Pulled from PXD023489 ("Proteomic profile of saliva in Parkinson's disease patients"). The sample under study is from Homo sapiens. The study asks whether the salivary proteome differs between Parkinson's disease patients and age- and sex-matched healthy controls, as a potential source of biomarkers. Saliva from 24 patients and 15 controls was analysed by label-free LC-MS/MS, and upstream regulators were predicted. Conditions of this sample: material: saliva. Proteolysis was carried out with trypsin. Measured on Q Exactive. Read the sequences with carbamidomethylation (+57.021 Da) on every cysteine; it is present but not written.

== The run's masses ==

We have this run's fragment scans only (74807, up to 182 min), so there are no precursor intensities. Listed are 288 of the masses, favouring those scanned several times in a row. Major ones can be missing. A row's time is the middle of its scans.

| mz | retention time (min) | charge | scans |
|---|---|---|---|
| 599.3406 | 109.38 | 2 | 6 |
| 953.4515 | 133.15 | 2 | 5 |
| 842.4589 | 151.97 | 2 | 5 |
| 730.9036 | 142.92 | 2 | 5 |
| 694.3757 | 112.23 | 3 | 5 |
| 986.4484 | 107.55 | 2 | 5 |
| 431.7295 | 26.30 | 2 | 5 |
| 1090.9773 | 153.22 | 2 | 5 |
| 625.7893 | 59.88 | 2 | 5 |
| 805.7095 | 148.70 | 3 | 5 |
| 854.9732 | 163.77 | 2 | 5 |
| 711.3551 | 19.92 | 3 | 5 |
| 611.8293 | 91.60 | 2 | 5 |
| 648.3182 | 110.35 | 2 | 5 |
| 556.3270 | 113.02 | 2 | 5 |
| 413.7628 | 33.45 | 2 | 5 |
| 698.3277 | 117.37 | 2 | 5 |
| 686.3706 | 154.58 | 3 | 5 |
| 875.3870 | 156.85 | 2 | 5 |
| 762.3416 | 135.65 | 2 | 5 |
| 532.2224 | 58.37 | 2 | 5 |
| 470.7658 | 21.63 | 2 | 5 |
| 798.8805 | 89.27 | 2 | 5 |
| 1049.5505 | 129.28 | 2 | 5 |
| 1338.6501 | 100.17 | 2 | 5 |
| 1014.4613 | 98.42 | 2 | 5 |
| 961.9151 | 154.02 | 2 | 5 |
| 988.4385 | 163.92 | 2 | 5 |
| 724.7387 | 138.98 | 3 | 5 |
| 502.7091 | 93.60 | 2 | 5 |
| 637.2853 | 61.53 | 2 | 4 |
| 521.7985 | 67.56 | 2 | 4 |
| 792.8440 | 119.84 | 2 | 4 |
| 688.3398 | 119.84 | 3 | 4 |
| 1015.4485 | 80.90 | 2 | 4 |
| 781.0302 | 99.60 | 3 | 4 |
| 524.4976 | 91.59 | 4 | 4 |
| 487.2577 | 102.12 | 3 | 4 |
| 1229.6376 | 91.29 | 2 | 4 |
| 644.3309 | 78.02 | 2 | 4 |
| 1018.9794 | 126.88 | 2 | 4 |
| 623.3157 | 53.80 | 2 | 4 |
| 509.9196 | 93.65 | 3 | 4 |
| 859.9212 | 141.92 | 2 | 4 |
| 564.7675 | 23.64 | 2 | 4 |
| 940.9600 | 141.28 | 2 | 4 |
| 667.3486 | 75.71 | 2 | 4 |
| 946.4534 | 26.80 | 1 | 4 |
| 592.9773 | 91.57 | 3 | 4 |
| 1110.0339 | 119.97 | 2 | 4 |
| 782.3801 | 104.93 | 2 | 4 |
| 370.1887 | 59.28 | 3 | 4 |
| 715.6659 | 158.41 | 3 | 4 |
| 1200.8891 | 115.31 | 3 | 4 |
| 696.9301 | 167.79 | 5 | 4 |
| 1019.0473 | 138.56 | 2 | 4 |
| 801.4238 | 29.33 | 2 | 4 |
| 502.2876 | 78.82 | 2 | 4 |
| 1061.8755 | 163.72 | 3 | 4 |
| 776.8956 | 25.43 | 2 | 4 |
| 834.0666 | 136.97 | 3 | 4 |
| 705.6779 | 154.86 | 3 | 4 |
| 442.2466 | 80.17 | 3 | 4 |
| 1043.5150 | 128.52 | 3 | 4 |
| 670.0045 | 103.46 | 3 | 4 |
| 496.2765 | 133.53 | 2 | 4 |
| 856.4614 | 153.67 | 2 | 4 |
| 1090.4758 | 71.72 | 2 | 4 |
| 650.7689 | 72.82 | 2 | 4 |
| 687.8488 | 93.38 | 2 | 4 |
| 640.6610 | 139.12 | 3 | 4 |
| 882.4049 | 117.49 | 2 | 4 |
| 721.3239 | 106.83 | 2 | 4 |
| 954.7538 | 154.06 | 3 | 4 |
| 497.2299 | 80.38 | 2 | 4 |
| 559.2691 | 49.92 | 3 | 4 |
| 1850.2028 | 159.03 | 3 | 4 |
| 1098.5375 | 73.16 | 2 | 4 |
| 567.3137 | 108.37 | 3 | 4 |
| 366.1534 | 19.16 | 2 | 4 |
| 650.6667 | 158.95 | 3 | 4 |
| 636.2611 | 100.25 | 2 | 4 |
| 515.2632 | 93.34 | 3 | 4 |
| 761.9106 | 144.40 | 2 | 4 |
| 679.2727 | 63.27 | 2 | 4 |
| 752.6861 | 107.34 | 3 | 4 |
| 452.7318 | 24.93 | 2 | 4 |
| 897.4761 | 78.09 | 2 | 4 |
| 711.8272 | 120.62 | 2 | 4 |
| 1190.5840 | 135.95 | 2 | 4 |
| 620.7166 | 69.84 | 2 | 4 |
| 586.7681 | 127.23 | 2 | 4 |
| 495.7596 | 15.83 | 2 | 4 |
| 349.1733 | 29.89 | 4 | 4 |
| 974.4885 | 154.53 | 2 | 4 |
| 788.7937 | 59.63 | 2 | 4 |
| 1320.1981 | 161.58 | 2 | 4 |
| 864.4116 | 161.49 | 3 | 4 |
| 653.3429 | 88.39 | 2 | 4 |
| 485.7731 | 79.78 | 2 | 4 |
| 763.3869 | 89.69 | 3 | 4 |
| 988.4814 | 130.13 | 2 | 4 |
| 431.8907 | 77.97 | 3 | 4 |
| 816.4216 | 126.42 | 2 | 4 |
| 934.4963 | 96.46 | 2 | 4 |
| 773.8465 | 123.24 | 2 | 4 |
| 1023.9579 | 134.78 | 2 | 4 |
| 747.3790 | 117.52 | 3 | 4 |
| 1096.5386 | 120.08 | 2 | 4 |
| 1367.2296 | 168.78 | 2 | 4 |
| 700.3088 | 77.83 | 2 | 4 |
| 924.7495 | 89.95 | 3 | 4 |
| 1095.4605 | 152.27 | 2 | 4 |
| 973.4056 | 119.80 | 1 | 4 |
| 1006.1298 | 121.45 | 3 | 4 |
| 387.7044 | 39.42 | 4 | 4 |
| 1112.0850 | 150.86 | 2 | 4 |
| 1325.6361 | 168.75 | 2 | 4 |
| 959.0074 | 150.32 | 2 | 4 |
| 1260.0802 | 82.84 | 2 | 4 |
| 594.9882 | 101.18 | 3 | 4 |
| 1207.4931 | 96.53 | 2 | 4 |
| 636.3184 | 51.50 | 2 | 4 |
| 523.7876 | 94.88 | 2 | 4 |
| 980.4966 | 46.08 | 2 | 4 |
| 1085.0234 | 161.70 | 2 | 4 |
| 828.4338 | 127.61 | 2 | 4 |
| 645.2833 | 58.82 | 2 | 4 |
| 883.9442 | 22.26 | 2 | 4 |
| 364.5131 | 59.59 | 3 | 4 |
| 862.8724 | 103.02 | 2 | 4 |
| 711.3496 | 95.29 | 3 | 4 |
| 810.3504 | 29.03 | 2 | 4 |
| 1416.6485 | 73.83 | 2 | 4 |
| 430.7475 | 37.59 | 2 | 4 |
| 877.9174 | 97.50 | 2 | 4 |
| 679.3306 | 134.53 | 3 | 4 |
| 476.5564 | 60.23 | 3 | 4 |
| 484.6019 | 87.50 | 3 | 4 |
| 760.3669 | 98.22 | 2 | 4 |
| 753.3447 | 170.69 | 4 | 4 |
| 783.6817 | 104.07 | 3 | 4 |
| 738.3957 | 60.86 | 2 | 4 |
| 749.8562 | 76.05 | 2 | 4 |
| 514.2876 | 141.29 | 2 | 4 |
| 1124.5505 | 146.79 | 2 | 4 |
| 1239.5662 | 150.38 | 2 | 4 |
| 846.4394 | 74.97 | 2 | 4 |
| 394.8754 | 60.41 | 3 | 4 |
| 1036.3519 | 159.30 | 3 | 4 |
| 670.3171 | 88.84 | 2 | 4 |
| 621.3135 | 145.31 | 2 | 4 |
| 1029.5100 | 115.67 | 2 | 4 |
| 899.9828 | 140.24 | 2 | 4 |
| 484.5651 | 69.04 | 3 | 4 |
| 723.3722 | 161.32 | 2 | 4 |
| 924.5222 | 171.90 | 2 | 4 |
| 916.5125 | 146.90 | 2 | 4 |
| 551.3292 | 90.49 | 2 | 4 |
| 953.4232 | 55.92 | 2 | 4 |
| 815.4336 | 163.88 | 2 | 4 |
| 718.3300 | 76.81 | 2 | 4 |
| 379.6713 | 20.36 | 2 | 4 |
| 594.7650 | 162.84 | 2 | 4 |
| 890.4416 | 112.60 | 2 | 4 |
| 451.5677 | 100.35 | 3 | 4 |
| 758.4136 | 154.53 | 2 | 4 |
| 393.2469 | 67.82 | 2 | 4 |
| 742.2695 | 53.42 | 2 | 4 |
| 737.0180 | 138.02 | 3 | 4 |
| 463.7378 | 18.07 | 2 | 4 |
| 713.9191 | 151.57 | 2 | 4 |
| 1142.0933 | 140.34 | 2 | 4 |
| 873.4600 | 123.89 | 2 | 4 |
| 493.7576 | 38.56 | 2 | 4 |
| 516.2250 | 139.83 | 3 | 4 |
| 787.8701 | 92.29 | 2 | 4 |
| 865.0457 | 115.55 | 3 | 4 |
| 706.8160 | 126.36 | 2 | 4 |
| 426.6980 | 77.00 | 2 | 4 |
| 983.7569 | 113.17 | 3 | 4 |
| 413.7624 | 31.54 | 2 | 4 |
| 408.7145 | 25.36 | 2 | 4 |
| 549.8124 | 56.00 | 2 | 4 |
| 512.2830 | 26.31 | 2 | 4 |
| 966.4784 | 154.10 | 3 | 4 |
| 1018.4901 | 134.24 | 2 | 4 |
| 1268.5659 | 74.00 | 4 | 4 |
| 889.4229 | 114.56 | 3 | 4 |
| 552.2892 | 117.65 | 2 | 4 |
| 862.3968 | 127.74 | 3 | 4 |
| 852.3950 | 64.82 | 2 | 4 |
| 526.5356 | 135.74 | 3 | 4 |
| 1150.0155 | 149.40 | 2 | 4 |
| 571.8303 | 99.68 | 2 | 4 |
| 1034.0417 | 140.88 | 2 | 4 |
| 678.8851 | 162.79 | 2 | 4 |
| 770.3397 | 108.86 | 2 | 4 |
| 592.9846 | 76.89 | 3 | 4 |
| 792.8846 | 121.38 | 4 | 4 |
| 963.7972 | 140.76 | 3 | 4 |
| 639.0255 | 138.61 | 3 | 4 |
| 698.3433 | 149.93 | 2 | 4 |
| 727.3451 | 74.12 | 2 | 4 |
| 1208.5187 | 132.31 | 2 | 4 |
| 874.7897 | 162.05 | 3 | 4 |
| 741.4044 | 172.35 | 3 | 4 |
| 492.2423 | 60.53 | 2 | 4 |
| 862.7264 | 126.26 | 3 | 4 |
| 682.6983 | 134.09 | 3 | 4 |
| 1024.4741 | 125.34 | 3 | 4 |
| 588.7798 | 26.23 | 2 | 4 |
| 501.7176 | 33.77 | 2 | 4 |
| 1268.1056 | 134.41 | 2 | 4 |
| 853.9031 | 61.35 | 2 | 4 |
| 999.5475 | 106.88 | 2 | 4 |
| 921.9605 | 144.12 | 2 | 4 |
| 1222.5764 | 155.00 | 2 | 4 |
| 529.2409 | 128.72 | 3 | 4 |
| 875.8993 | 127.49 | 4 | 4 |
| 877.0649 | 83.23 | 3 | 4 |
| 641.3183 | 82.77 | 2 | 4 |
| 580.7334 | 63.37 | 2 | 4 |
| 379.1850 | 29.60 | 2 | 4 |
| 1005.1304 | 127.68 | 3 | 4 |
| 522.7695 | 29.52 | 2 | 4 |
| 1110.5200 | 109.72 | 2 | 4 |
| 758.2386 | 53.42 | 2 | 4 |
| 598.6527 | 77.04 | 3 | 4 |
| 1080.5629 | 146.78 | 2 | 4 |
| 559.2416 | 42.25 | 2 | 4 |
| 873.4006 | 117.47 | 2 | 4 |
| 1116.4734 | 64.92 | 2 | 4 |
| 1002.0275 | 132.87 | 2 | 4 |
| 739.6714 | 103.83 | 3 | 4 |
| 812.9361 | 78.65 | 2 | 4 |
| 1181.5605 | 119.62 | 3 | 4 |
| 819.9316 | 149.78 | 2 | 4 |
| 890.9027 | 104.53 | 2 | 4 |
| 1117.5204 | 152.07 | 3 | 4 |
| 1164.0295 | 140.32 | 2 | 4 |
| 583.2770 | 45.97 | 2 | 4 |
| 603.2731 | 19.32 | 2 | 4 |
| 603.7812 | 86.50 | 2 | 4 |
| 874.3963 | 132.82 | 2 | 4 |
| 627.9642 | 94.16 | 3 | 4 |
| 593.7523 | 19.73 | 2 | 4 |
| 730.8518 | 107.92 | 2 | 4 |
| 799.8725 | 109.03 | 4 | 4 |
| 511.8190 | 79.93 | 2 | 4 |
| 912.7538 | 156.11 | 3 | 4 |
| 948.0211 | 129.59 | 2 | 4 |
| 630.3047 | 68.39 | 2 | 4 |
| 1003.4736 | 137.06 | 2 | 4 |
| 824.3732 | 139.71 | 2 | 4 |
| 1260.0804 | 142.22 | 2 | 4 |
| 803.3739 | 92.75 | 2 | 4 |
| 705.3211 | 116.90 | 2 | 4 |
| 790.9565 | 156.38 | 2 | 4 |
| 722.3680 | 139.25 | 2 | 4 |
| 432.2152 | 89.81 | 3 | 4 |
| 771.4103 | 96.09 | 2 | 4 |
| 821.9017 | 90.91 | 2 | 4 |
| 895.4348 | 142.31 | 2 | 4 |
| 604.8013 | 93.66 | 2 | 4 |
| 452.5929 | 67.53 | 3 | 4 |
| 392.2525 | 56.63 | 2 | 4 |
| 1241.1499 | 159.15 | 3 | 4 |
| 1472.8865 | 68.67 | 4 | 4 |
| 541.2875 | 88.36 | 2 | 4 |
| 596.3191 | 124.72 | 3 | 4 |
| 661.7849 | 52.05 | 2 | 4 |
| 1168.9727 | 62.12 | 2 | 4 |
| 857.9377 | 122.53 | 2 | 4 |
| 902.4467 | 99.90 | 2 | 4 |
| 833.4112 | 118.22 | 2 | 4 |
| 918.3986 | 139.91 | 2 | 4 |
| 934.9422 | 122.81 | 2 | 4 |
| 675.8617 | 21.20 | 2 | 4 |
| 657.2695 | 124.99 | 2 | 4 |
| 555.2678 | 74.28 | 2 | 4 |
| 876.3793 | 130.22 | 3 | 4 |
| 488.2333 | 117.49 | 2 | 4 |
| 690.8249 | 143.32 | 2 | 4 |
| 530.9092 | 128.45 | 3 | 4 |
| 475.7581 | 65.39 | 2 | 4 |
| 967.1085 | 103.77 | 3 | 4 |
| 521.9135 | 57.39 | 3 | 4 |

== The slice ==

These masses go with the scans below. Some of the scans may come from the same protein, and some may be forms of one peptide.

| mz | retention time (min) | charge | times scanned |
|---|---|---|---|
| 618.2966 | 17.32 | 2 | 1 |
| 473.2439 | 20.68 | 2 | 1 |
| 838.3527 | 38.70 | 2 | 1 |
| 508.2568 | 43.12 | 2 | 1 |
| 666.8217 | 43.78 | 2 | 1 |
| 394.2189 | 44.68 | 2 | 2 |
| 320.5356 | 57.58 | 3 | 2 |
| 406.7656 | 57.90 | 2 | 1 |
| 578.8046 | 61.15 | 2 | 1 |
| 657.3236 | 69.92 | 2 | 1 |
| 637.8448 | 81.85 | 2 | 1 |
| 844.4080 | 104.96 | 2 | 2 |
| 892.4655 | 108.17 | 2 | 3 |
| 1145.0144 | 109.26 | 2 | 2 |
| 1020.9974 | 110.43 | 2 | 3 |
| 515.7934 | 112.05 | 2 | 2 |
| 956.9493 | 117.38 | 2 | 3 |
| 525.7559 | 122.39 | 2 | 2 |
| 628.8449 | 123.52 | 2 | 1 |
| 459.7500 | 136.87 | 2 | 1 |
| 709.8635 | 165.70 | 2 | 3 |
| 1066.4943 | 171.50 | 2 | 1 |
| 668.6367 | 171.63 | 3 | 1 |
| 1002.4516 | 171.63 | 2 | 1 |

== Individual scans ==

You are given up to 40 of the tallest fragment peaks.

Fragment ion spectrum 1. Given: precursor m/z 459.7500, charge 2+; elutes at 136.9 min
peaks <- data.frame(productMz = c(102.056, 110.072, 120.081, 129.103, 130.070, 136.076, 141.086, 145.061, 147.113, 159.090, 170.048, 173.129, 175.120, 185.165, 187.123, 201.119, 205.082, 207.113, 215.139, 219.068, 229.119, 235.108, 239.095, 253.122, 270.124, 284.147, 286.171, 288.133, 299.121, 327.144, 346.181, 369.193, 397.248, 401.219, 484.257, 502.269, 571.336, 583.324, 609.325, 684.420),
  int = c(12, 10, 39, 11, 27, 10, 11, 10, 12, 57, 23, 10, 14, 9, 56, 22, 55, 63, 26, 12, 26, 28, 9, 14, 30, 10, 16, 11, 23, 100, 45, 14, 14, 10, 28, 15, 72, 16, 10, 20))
Explained peaks:
205.08: y2
215.14: b2
401.22: b3
502.27: b4
484.26: b4-H2O
583.32: b5-H2O
159.09: imm. W
Proposed peptide: TLWTVLDA
How sure: 0.95
Protein: Phosphoglycerate mutase 1 (PGAM1, P18669) (or a close relative)

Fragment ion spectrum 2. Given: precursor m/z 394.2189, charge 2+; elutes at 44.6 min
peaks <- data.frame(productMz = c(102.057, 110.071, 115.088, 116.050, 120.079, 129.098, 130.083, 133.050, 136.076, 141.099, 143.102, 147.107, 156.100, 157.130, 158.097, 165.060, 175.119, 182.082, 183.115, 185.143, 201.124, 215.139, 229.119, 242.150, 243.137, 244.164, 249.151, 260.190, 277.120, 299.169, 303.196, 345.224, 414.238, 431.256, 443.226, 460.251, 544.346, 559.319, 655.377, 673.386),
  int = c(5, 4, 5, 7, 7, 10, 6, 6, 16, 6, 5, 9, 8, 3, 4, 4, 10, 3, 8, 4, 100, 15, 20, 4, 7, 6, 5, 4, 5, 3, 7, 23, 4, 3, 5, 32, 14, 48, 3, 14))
Explained peaks:
175.12: y1
345.22: y3
460.25: y4
559.32: y5
229.12: b2
443.23: y4-NH3
655.38: y6-NH3
201.12: a2
Proposed peptide: DLVDAVR
How sure: 0.95
Protein: Thrombospondin-1 (THBS1, P07996)

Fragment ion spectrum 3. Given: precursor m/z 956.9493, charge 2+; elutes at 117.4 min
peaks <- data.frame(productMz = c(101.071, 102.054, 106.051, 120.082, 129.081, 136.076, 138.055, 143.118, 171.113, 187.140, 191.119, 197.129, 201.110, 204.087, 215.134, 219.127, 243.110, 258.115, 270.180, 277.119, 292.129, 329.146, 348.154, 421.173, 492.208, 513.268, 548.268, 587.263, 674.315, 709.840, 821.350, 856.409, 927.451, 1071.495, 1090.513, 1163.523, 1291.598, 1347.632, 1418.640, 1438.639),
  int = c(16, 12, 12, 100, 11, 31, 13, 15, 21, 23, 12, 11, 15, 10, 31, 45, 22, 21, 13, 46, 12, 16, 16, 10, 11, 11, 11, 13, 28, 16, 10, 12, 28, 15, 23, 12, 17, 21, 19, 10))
Explained peaks:
106.05: y1
171.11: b2
270.18: b3
513.27: b5
856.41: b8
927.45: b9
1090.51: b10
1347.63: b12
1418.64: b13
548.27: y5-H2O
143.12: a2
277.12: internal FE
292.13: internal YQ
329.15: internal QEA
348.15: internal EAF
421.17: internal YQE
492.21: internal AYQE
101.07: imm. Q
102.05: imm. E
120.08: imm. F
136.08: imm. Y
Proposed peptide: GIVDQSQQAYQEAFEIS
How sure: 0.99
Protein: 14-3-3 protein zeta/delta (YWHAZ, P63104)

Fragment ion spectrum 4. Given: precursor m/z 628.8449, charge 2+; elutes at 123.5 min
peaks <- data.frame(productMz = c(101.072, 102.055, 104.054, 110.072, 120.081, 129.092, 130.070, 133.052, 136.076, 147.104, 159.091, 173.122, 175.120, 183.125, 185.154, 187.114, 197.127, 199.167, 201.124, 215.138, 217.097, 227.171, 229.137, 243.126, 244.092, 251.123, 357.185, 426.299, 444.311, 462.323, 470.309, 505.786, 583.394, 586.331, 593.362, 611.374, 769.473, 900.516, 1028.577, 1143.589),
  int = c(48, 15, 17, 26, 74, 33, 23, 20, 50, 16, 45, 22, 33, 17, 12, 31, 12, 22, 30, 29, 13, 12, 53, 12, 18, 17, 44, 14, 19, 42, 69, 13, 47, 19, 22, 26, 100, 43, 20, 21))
Explained peaks:
175.12: y1
470.31: y4
583.39: y5
769.47: y6
900.52: y7
1028.58: y8
1143.59: y9
201.12: a2
101.07: imm. Q
104.05: imm. M
159.09: imm. W
Proposed peptide: IDQMWLPVVR
How sure: 0.99
Protein: Phosphoglycerate mutase 1 (PGAM1, P18669) (or a close relative)

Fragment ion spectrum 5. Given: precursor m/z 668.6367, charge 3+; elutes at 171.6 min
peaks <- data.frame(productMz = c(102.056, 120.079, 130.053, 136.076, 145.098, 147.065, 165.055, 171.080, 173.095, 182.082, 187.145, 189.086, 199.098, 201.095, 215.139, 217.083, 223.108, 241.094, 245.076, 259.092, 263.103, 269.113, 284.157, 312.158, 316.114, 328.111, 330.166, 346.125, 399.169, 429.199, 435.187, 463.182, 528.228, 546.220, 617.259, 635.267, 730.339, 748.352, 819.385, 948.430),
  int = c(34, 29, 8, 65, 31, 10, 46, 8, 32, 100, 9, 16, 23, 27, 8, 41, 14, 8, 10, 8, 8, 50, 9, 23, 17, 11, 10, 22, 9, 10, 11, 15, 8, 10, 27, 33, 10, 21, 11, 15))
Explained peaks:
182.08: y1
269.11: y2
173.10: b2
435.19: b4
635.27: b6
748.35: b7
819.39: b8
948.43: b9
546.22: b5-H2O
617.26: b6-H2O
730.34: b7-H2O
145.10: a2
187.15: internal TL-CO
189.09: internal DT-CO
215.14: internal TL
217.08: internal DT
245.08: internal DE
259.09: internal EE
263.10: internal FD
312.16: internal LDT-H2O
316.11: internal DEA
330.17: internal LDT
346.13: internal SEE
429.20: internal DEAI
463.18: internal AFDE
102.06: imm. E
120.08: imm. F
136.08: imm. Y
Proposed peptide: TAFDEAIAELDTLSEESY
How sure: 0.90
Protein: 14-3-3 protein zeta/delta (YWHAZ, P63104)

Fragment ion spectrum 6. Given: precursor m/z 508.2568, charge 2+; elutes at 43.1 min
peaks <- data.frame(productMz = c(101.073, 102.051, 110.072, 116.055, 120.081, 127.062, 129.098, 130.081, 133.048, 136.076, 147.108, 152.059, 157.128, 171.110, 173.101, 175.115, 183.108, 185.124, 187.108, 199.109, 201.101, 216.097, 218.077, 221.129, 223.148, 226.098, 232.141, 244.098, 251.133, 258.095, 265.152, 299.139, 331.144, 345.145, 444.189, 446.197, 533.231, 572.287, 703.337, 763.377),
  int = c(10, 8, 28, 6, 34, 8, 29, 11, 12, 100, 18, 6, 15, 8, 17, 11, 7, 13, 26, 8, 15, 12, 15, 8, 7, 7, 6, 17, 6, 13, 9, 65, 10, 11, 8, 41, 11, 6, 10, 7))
Explained peaks:
187.11: y2
444.19: y4
572.29: y5
331.14: b3
Proposed peptide: CGLIKPCPA
How sure: 0.75
Protein: Protein FAM3D (FAM3D, Q96BQ1), if the peptide is right

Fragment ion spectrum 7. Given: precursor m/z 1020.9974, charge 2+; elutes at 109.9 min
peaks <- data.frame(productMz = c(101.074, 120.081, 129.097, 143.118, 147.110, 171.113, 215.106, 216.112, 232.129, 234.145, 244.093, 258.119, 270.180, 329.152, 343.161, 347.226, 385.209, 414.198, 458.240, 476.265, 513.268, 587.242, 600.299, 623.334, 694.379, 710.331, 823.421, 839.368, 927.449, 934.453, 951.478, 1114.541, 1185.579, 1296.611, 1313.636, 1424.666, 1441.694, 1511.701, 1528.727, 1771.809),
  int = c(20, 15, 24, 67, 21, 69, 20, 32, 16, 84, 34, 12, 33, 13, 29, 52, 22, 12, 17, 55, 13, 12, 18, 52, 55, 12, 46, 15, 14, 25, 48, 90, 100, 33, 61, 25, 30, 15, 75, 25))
Against scan 3, this peptide measures about 128.10 Da heavier. The peaks in common include scan 3's b2, b3, b5 and b9. Shifted by that mass: that scan's y1 to 234.15 (y2 here).
Explained peaks:
147.11: y1
234.15: y2
347.23: y3
476.27: y4
623.33: y5
694.38: y6
823.42: y7
951.48: y8
1114.54: y9
1185.58: y10
1313.64: y11
1441.69: y12
1528.73: y13
1771.81: y15
171.11: b2
270.18: b3
385.21: b4
513.27: b5
600.30: b6
927.45: b9
934.45: y8-NH3
1296.61: y11-NH3
1424.67: y12-NH3
1511.70: y13-NH3
143.12: a2
244.09: internal DQ
343.16: internal VDQ
120.08: imm. F
Proposed peptide: GIVDQSQQAYQEAFEISK
How sure: 0.99
Protein: 14-3-3 protein zeta/delta (YWHAZ, P63104)

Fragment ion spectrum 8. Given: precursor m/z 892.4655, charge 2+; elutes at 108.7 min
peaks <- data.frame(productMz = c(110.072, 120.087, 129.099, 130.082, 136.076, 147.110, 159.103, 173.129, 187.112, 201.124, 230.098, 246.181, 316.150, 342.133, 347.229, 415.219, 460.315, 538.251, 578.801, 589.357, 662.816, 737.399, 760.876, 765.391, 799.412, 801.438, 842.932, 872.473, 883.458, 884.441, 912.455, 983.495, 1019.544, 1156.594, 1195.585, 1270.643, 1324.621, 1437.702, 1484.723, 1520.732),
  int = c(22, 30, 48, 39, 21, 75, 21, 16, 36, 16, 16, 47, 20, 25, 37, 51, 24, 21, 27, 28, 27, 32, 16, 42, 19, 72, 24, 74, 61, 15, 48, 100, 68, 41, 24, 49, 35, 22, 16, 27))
Explained peaks:
246.18: y2
347.23: y3
460.32: y4
589.36: y5
801.44: y7
872.47: y8
1019.54: y9
1156.59: y10
578.80: y10++
1270.64: y11
1484.72: y13
799.41: y14++
842.93: y15++
415.22: b4
765.39: b7
912.46: b8
983.50: b9
1195.59: b11
1324.62: b12
662.82: b12++
1437.70: b13
1520.73: b14-H2O
760.88: b14-H2O++
737.40: a7
883.46: p-H2O++
173.13: internal SL-CO
201.12: internal SL
316.15: internal SLD
110.07: imm. H
Proposed peptide: VSLDVNHFAPDELTVK
How sure: 0.99
Protein: Heat shock protein beta-1 (HSPB1, P04792)

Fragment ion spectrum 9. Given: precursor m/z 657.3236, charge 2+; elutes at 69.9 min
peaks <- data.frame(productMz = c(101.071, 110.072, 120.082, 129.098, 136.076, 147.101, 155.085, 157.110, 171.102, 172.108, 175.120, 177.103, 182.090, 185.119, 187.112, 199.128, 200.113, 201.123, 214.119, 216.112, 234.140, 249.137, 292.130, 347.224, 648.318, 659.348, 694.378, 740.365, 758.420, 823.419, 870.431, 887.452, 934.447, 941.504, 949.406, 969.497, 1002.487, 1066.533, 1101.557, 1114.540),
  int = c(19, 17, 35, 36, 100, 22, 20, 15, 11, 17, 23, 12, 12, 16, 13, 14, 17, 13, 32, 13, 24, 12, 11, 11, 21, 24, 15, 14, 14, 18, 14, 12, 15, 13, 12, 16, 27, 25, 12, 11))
Compared with scan 7, the neutral mass is about 727.35 Da lighter. Recurring here: scan 7's y2, y3, y6, y7 and y9.
Explained peaks:
234.14: y2
347.22: y3
694.38: y6
823.42: y7
1114.54: y9
934.45: y8-NH3
182.09: b2-H2O
949.41: b8-H2O
101.07: a1
172.11: a2
648.32: p-H2O++
120.08: imm. F
136.08: imm. Y
Proposed peptide: QAYQEAFEISK
How sure: 0.99
Protein: 14-3-3 protein zeta/delta (YWHAZ, P63104) (or a close relative)

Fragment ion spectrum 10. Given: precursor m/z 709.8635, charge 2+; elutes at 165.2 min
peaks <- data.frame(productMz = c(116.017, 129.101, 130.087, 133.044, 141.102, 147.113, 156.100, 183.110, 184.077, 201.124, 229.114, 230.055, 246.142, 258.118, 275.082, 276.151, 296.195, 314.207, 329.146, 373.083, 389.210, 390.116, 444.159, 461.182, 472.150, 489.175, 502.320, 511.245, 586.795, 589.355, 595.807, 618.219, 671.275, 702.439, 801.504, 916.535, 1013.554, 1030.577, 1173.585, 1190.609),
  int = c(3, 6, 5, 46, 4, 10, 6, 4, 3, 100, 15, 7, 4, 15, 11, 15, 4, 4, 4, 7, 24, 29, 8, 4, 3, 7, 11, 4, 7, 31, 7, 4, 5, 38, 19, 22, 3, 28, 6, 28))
Explained peaks:
147.11: y1
502.32: y4
589.36: y5
702.44: y6
801.50: y7
916.54: y8
1030.58: y9
1190.61: y10
595.81: y10++
618.22: b5
129.10: y1-H2O
130.09: y1-NH3
1013.55: y9-NH3
1173.59: y10-NH3
201.12: a2
275.08: internal CN
296.20: internal LSL-H2O
314.21: internal LSL
329.15: internal NDV
489.18: internal CNDV
133.04: imm. C(cam)
Proposed peptide: DICNDVLSLLEK
How sure: 0.99
Protein: 14-3-3 protein zeta/delta (YWHAZ, P63104)

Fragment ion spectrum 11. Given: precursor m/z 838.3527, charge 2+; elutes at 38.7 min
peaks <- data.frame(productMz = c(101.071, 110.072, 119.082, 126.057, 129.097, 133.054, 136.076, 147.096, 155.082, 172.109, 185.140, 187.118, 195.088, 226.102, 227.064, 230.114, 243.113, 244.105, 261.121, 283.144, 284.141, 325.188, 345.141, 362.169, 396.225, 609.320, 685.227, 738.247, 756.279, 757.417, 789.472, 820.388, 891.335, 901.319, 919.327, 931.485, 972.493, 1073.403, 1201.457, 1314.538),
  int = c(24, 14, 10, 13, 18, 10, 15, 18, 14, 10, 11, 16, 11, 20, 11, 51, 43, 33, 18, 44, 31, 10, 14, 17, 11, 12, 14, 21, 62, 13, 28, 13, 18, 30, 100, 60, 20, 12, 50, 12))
Explained peaks:
261.12: y2
362.17: y3
685.23: b5
919.33: b7
1073.40: b9
1201.46: b10
1314.54: b11
345.14: y3-NH3
738.25: b6-H2O
901.32: b7-H2O
891.34: a7
396.23: internal PGQI
101.07: imm. Q
110.07: imm. H
136.08: imm. Y
Proposed peptide: EECEHAYPGQITQN
How sure: 0.90
Protein: Kallikrein-6 (KLK6, Q92876)

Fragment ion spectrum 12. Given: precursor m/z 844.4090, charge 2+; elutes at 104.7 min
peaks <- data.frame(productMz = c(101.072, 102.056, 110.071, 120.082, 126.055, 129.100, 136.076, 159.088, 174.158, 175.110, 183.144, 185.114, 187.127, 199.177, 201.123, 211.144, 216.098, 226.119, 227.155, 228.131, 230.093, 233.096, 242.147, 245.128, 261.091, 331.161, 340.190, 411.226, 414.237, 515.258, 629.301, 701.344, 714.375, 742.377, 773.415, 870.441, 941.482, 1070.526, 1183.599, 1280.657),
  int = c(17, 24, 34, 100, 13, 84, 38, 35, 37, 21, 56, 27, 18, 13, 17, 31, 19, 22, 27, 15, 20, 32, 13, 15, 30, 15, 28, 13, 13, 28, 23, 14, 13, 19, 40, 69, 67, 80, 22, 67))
Explained peaks:
515.26: y4
629.30: y5
742.38: y6
870.44: y8
941.48: y9
1070.53: y10
1183.60: y11
1280.66: y12
714.38: y13++
261.09: b2
102.06: a1
233.10: a2
211.14: internal PI
245.13: internal FP
340.19: internal PIE
411.23: internal PIEA
120.08: imm. F
Proposed peptide: EMFPIEAGAINPENR
How sure: 0.99
Protein: Putative neutrophil cytosol factor 1B (NCF1B, A6NI72) (or a close relative)

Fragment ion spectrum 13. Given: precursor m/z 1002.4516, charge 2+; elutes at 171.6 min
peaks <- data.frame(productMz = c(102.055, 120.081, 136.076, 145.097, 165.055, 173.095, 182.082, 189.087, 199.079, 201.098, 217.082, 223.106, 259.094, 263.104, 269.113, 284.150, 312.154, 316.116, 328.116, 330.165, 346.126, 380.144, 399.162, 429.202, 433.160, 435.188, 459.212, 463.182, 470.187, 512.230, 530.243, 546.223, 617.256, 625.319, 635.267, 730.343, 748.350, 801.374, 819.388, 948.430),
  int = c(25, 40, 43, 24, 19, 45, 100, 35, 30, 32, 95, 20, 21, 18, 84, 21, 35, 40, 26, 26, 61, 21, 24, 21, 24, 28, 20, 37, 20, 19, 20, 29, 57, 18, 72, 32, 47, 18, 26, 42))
Same neutral mass as scan 5, at another charge and at about the same time. Shared peaks include scan 5's b4, b6, b7, b8, b9, y1 and y2.
Explained peaks:
182.08: y1
269.11: y2
435.19: b4
635.27: b6
748.35: b7
819.39: b8
948.43: b9
380.14: y3-H2O
546.22: b5-H2O
617.26: b6-H2O
730.34: b7-H2O
801.37: b8-H2O
145.10: a2
189.09: internal DT-CO
217.08: internal DT
259.09: internal EE
263.10: internal FD
312.15: internal LDT-H2O
316.12: internal DEA
328.12: internal SEE-H2O
330.17: internal LDT
346.13: internal SEE
433.16: internal SEES
459.21: internal ELDT
463.18: internal AFDE
102.06: imm. E
120.08: imm. F
136.08: imm. Y
Proposed peptide: TAFDEAIAELDTLSEESY
How sure: 0.90
Protein: 14-3-3 protein zeta/delta (YWHAZ, P63104)

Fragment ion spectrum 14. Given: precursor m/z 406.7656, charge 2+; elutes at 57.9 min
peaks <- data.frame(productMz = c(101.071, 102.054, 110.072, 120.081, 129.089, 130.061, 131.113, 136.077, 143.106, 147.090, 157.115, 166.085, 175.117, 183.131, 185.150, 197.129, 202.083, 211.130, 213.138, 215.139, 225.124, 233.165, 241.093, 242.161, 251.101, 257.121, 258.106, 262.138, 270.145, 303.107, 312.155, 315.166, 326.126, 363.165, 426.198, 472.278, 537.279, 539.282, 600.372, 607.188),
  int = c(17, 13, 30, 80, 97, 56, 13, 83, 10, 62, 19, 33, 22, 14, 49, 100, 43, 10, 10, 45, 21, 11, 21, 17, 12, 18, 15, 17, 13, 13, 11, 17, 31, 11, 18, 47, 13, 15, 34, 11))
Explained peaks:
262.14: y2
472.28: y4
600.37: y5
Proposed peptide: VIKPIDK
How sure: 0.45
Protein: Ezrin (EZR, P15311) (or a close relative), if the peptide is right

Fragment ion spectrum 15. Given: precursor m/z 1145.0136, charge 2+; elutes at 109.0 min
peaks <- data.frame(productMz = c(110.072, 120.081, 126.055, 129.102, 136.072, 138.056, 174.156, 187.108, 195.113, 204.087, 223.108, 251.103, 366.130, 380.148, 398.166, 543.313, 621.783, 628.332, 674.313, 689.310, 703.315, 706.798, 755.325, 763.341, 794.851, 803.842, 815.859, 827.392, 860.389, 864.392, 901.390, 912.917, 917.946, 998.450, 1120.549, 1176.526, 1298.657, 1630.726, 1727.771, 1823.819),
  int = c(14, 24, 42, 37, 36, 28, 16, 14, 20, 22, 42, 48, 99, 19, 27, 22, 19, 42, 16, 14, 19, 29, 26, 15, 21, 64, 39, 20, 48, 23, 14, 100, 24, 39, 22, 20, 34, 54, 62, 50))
Explained peaks:
827.39: y7
1176.53: y10
1630.73: y14
815.86: y14++
1727.77: y15
864.39: y15++
912.92: y16++
251.10: b2
366.13: b3
223.11: a2
195.11: internal PP
110.07: imm. H
120.08: imm. F
Proposed peptide: SYDVPPPPMEPDHPFYSNIS
How sure: 0.90
Protein: Phosphoglycerate mutase 1 (PGAM1, P18669) (or a close relative)

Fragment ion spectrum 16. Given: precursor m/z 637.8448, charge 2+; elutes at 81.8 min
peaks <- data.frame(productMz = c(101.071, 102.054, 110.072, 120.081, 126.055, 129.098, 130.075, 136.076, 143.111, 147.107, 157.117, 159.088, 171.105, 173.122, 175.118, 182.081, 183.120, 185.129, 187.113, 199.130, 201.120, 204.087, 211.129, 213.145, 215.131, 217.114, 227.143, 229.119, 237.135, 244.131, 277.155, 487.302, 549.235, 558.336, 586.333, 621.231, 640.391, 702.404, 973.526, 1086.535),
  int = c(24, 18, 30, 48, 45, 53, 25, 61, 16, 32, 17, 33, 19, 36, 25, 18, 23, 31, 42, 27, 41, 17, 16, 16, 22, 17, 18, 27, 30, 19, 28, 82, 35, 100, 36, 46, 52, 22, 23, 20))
Explained peaks:
702.40: y6
973.53: y9
201.12: b2
102.05: imm. E
Proposed peptide: LSTGDVVEVVEK
How sure: 0.55
Protein: Putative neutrophil cytosol factor 1B (NCF1B, A6NI72) (or a close relative), if the peptide is right

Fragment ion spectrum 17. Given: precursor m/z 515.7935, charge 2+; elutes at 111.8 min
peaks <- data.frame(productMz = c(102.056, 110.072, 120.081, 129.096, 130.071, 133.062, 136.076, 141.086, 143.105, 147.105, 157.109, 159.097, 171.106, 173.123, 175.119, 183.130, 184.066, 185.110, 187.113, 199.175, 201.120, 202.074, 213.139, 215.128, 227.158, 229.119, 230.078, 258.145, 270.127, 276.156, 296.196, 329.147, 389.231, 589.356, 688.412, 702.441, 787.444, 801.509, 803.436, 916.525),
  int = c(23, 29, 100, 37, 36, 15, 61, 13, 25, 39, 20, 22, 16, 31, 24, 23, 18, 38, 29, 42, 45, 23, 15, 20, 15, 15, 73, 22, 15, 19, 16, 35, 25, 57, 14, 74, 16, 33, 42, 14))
Against scan 10, this peptide measures about 388.14 Da lighter. The peaks in common include scan 10's y5, y6 and y7. Shifted by that mass: scan 10's b5 to 230.08 (b2 here).
Explained peaks:
276.16: y2
589.36: y5
702.44: y6
801.51: y7
230.08: b2
329.15: b3
258.15: y2-H2O
102.06: imm. E
Proposed peptide: NDVLSLLEK
How sure: 0.99
Protein: 14-3-3 protein zeta/delta (YWHAZ, P63104)

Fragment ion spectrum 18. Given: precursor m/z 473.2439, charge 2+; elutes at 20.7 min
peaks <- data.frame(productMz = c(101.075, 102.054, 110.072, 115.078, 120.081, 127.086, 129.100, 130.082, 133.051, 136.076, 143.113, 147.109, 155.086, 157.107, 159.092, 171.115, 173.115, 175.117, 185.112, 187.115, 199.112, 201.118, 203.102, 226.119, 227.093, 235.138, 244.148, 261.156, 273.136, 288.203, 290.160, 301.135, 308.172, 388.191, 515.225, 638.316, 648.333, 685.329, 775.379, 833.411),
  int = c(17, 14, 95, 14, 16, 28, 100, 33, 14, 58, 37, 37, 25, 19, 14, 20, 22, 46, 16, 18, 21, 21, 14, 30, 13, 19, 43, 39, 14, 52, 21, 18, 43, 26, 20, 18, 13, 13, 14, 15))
Explained peaks:
261.16: y2
638.32: y5
775.38: y6
388.19: y6++
171.12: b2
308.17: b3
685.33: b6
290.16: b3-H2O
515.23: internal HYVD
110.07: imm. H
136.08: imm. Y
Proposed peptide: GLHYVDNK
How sure: 0.35
Protein: Ezrin (EZR, P15311), if the peptide is right

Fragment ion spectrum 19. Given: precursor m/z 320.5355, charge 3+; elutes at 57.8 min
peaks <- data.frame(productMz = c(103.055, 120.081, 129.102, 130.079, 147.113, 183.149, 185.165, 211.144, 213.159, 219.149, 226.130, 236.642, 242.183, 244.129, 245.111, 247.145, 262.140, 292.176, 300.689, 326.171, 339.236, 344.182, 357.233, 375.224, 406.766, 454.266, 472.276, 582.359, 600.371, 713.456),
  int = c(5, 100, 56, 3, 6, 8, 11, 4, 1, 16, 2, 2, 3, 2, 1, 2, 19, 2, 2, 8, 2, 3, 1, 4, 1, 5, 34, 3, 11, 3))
Explained peaks:
147.11: y1
262.14: y2
375.22: y3
472.28: y4
236.64: y4++
600.37: y5
300.69: y5++
713.46: y6
357.23: y6++
406.77: y7++
247.15: b2
129.10: y1-H2O
244.13: y2-H2O
245.11: y2-NH3
454.27: y4-H2O
582.36: y5-H2O
292.18: y5-NH3++
219.15: a2
183.15: internal PI-CO
185.17: internal VI-CO
211.14: internal PI
213.16: internal VI
326.17: internal PID
339.24: internal IKP
120.08: imm. F
Proposed peptide: FVIKPIDK
How sure: 0.99
Protein: Ezrin (EZR, P15311) (or a close relative)

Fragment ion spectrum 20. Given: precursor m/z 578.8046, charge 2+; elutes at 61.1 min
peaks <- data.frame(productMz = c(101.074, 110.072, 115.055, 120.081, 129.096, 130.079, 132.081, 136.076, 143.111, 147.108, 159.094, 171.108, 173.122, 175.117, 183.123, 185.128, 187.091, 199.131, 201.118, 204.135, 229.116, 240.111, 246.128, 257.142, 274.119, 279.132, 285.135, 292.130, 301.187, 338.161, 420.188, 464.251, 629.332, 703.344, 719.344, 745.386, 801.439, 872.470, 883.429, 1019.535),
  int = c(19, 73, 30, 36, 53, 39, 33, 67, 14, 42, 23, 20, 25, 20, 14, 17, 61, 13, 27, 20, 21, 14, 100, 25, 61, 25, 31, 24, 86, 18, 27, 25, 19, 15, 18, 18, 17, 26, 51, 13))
Explained peaks:
801.44: y7
872.47: y8
1019.54: y9
285.14: b2
338.16: b3-H2O
257.14: a2
110.07: imm. H
120.08: imm. F
Proposed peptide: HFAPDELTVK
How sure: 0.50
Protein: Heat shock protein beta-1 (HSPB1, P04792), if the peptide is right

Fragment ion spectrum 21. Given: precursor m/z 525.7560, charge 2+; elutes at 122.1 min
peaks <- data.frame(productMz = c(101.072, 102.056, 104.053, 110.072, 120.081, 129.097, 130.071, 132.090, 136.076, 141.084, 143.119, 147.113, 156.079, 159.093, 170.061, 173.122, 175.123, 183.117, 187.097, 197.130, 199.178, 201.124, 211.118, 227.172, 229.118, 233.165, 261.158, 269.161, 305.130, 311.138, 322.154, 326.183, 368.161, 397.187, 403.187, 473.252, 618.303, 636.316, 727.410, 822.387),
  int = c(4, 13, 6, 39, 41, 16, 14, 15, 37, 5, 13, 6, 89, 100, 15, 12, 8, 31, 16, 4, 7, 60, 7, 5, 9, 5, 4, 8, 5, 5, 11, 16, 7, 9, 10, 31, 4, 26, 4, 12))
Explained peaks:
156.08: y1
269.16: y2
326.18: y3
473.25: y4
636.32: y5
822.39: y6
229.12: b2
397.19: b3-H2O
102.06: a1
201.12: a2
311.14: internal YF
368.16: internal YFG
110.07: imm. H
120.08: imm. F
136.08: imm. Y
159.09: imm. W
Proposed peptide: EVWYFGLH
How sure: 0.99
Protein: Ezrin (EZR, P15311)

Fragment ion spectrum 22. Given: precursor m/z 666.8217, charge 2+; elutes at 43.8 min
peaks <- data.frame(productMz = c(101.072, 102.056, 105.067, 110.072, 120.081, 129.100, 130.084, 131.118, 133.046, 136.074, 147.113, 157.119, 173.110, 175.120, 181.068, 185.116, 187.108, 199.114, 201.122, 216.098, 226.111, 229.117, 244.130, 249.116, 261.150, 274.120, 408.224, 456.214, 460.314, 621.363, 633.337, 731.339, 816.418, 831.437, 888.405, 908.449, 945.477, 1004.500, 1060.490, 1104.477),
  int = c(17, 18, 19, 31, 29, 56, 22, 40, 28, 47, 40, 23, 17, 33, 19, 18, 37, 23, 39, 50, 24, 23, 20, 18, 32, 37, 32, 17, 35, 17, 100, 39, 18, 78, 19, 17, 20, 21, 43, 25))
Explained peaks:
147.11: y1
408.22: y4
633.34: y6
831.44: y8
945.48: y9
274.12: b2
130.08: y1-NH3
187.11: y2-NH3
244.13: y3-NH3
101.07: imm. Q
120.08: imm. F
Proposed peptide: LCNNPTPQFGGK
How sure: 0.99
Protein: Thrombospondin-1 (THBS1, P07996)

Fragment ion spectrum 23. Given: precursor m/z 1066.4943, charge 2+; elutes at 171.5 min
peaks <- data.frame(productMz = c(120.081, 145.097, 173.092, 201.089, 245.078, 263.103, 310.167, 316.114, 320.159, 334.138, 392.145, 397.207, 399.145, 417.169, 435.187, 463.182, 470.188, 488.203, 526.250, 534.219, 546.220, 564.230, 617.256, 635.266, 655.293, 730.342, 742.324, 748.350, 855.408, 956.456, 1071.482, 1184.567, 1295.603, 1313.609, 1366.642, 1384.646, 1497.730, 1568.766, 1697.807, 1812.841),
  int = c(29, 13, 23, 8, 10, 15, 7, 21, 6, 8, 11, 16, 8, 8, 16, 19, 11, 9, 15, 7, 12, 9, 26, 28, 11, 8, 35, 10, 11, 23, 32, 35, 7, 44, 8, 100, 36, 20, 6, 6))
Compared with scan 13, this peptide measures about 128.09 Da heavier. Shared peaks include scan 13's b4, b6 and b7. Shifted by that mass: that scan's y2 to 397.21 (y3 here).
Explained peaks:
397.21: y3
526.25: y4
655.29: y5
742.32: y6
855.41: y7
956.46: y8
1071.48: y9
1184.57: y10
1313.61: y11
1384.65: y12
1497.73: y13
1568.77: y14
1697.81: y15
1812.84: y16
173.09: b2
320.16: b3
435.19: b4
564.23: b5
635.27: b6
748.35: b7
1295.60: y11-H2O
1366.64: y12-H2O
546.22: b5-H2O
617.26: b6-H2O
730.34: b7-H2O
145.10: a2
245.08: internal DE
263.10: internal FD
316.11: internal DEA
334.14: internal AFD
392.15: internal FDE
463.18: internal AFDE
120.08: imm. F
Proposed peptide: TAFDEAIAELDTLSEESYK
How sure: 0.99
Protein: 14-3-3 protein zeta/delta (YWHAZ, P63104)

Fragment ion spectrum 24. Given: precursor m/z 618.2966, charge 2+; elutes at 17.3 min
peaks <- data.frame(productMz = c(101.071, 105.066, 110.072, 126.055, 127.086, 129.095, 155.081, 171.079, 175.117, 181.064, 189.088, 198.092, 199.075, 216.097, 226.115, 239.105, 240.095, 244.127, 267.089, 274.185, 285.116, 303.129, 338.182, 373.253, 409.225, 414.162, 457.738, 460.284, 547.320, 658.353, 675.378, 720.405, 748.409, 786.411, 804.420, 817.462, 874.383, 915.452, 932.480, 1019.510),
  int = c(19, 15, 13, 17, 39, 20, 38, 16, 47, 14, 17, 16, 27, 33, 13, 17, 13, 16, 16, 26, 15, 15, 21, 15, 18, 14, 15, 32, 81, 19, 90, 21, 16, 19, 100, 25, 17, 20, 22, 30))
Explained peaks:
175.12: y1
274.19: y2
373.25: y3
460.28: y4
547.32: y5
675.38: y6
804.42: y7
932.48: y8
1019.51: y9
658.35: y6-NH3
786.41: y7-H2O
915.45: y8-NH3
457.74: y8-H2O++
414.16: b4-H2O
189.09: a2
216.10: internal SQ
285.12: internal SSQ-H2O
303.13: internal SSQ
101.07: imm. Q
Proposed peptide: ESSQEQSSVVR
How sure: 0.99
Protein: Kallikrein-6 (KLK6, Q92876)

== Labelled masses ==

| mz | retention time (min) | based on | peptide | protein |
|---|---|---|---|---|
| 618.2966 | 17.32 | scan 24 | ESSQEQSSVVR | KLK6 |
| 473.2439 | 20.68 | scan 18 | GLHYVDNK (only a guess) | EZR, if the peptide is right |
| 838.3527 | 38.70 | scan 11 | EECEHAYPGQITQN | KLK6 |
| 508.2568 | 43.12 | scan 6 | CGLIKPCPA (uncertain) | FAM3D, if the peptide is right |
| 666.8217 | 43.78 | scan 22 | LCNNPTPQFGGK | THBS1 |
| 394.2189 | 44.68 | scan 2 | DLVDAVR | THBS1 |
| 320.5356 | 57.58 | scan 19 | FVIKPIDK | EZR (or a close relative) |
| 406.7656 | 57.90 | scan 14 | VIKPIDK (only a guess) | EZR (or a close relative), if the peptide is right |
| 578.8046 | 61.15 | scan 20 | HFAPDELTVK (only a guess) | HSPB1, if the peptide is right |
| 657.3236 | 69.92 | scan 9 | QAYQEAFEISK | YWHAZ (or a close relative) |
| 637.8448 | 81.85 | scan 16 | LSTGDVVEVVEK (uncertain) | NCF1B (or a close relative), if the peptide is right |
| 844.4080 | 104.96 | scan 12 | EMFPIEAGAINPENR | NCF1B (or a close relative) |
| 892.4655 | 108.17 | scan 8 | VSLDVNHFAPDELTVK | HSPB1 |
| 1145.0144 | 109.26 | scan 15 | SYDVPPPPMEPDHPFYSNIS | PGAM1 (or a close relative) |
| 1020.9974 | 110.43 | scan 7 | GIVDQSQQAYQEAFEISK | YWHAZ |
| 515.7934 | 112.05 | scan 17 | NDVLSLLEK | YWHAZ |
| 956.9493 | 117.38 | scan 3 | GIVDQSQQAYQEAFEIS | YWHAZ |
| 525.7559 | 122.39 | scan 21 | EVWYFGLH | EZR |
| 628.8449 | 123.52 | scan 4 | IDQMWLPVVR | PGAM1 (or a close relative) |
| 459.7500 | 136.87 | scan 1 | TLWTVLDA | PGAM1 (or a close relative) |
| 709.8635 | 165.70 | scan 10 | DICNDVLSLLEK | YWHAZ |
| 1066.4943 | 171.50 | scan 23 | TAFDEAIAELDTLSEESYK | YWHAZ |
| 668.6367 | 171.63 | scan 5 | TAFDEAIAELDTLSEESY | YWHAZ |
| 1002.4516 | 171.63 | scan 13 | TAFDEAIAELDTLSEESY | YWHAZ |

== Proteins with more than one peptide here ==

- Scans 1, 4 and 15: 3 peptides of Phosphoglycerate mutase 1 (PGAM1, P18669). These scans cover residues 66-83 and 118-137 of its 254 residues. Each could also come from a close relative.
- Scans 2 and 22: 2 peptides of Thrombospondin-1 (THBS1, P07996). These scans cover residues 77-83 and 518-529 of its 1170 residues.
- Scans 3, 5, 7, 9, 10, 13, 17 and 23: 7 peptides of 14-3-3 protein zeta/delta (YWHAZ, P63104). These scans cover residues 92-103, 140-157 and 194-212 of its 245 residues. 1 of the peptides could also come from a close relative.
- Scans 11 and 24: 2 peptides of Kallikrein-6 (KLK6, Q92876). These scans cover residues 81-91 and 166-179 of its 244 residues.
- Scans 19 and 21: 2 peptides of Ezrin (EZR, P15311). These scans cover residues 41-48 and 255-262 of its 586 residues. 1 of the peptides could also come from a close relative. Scans 14 and 18 may belong here too.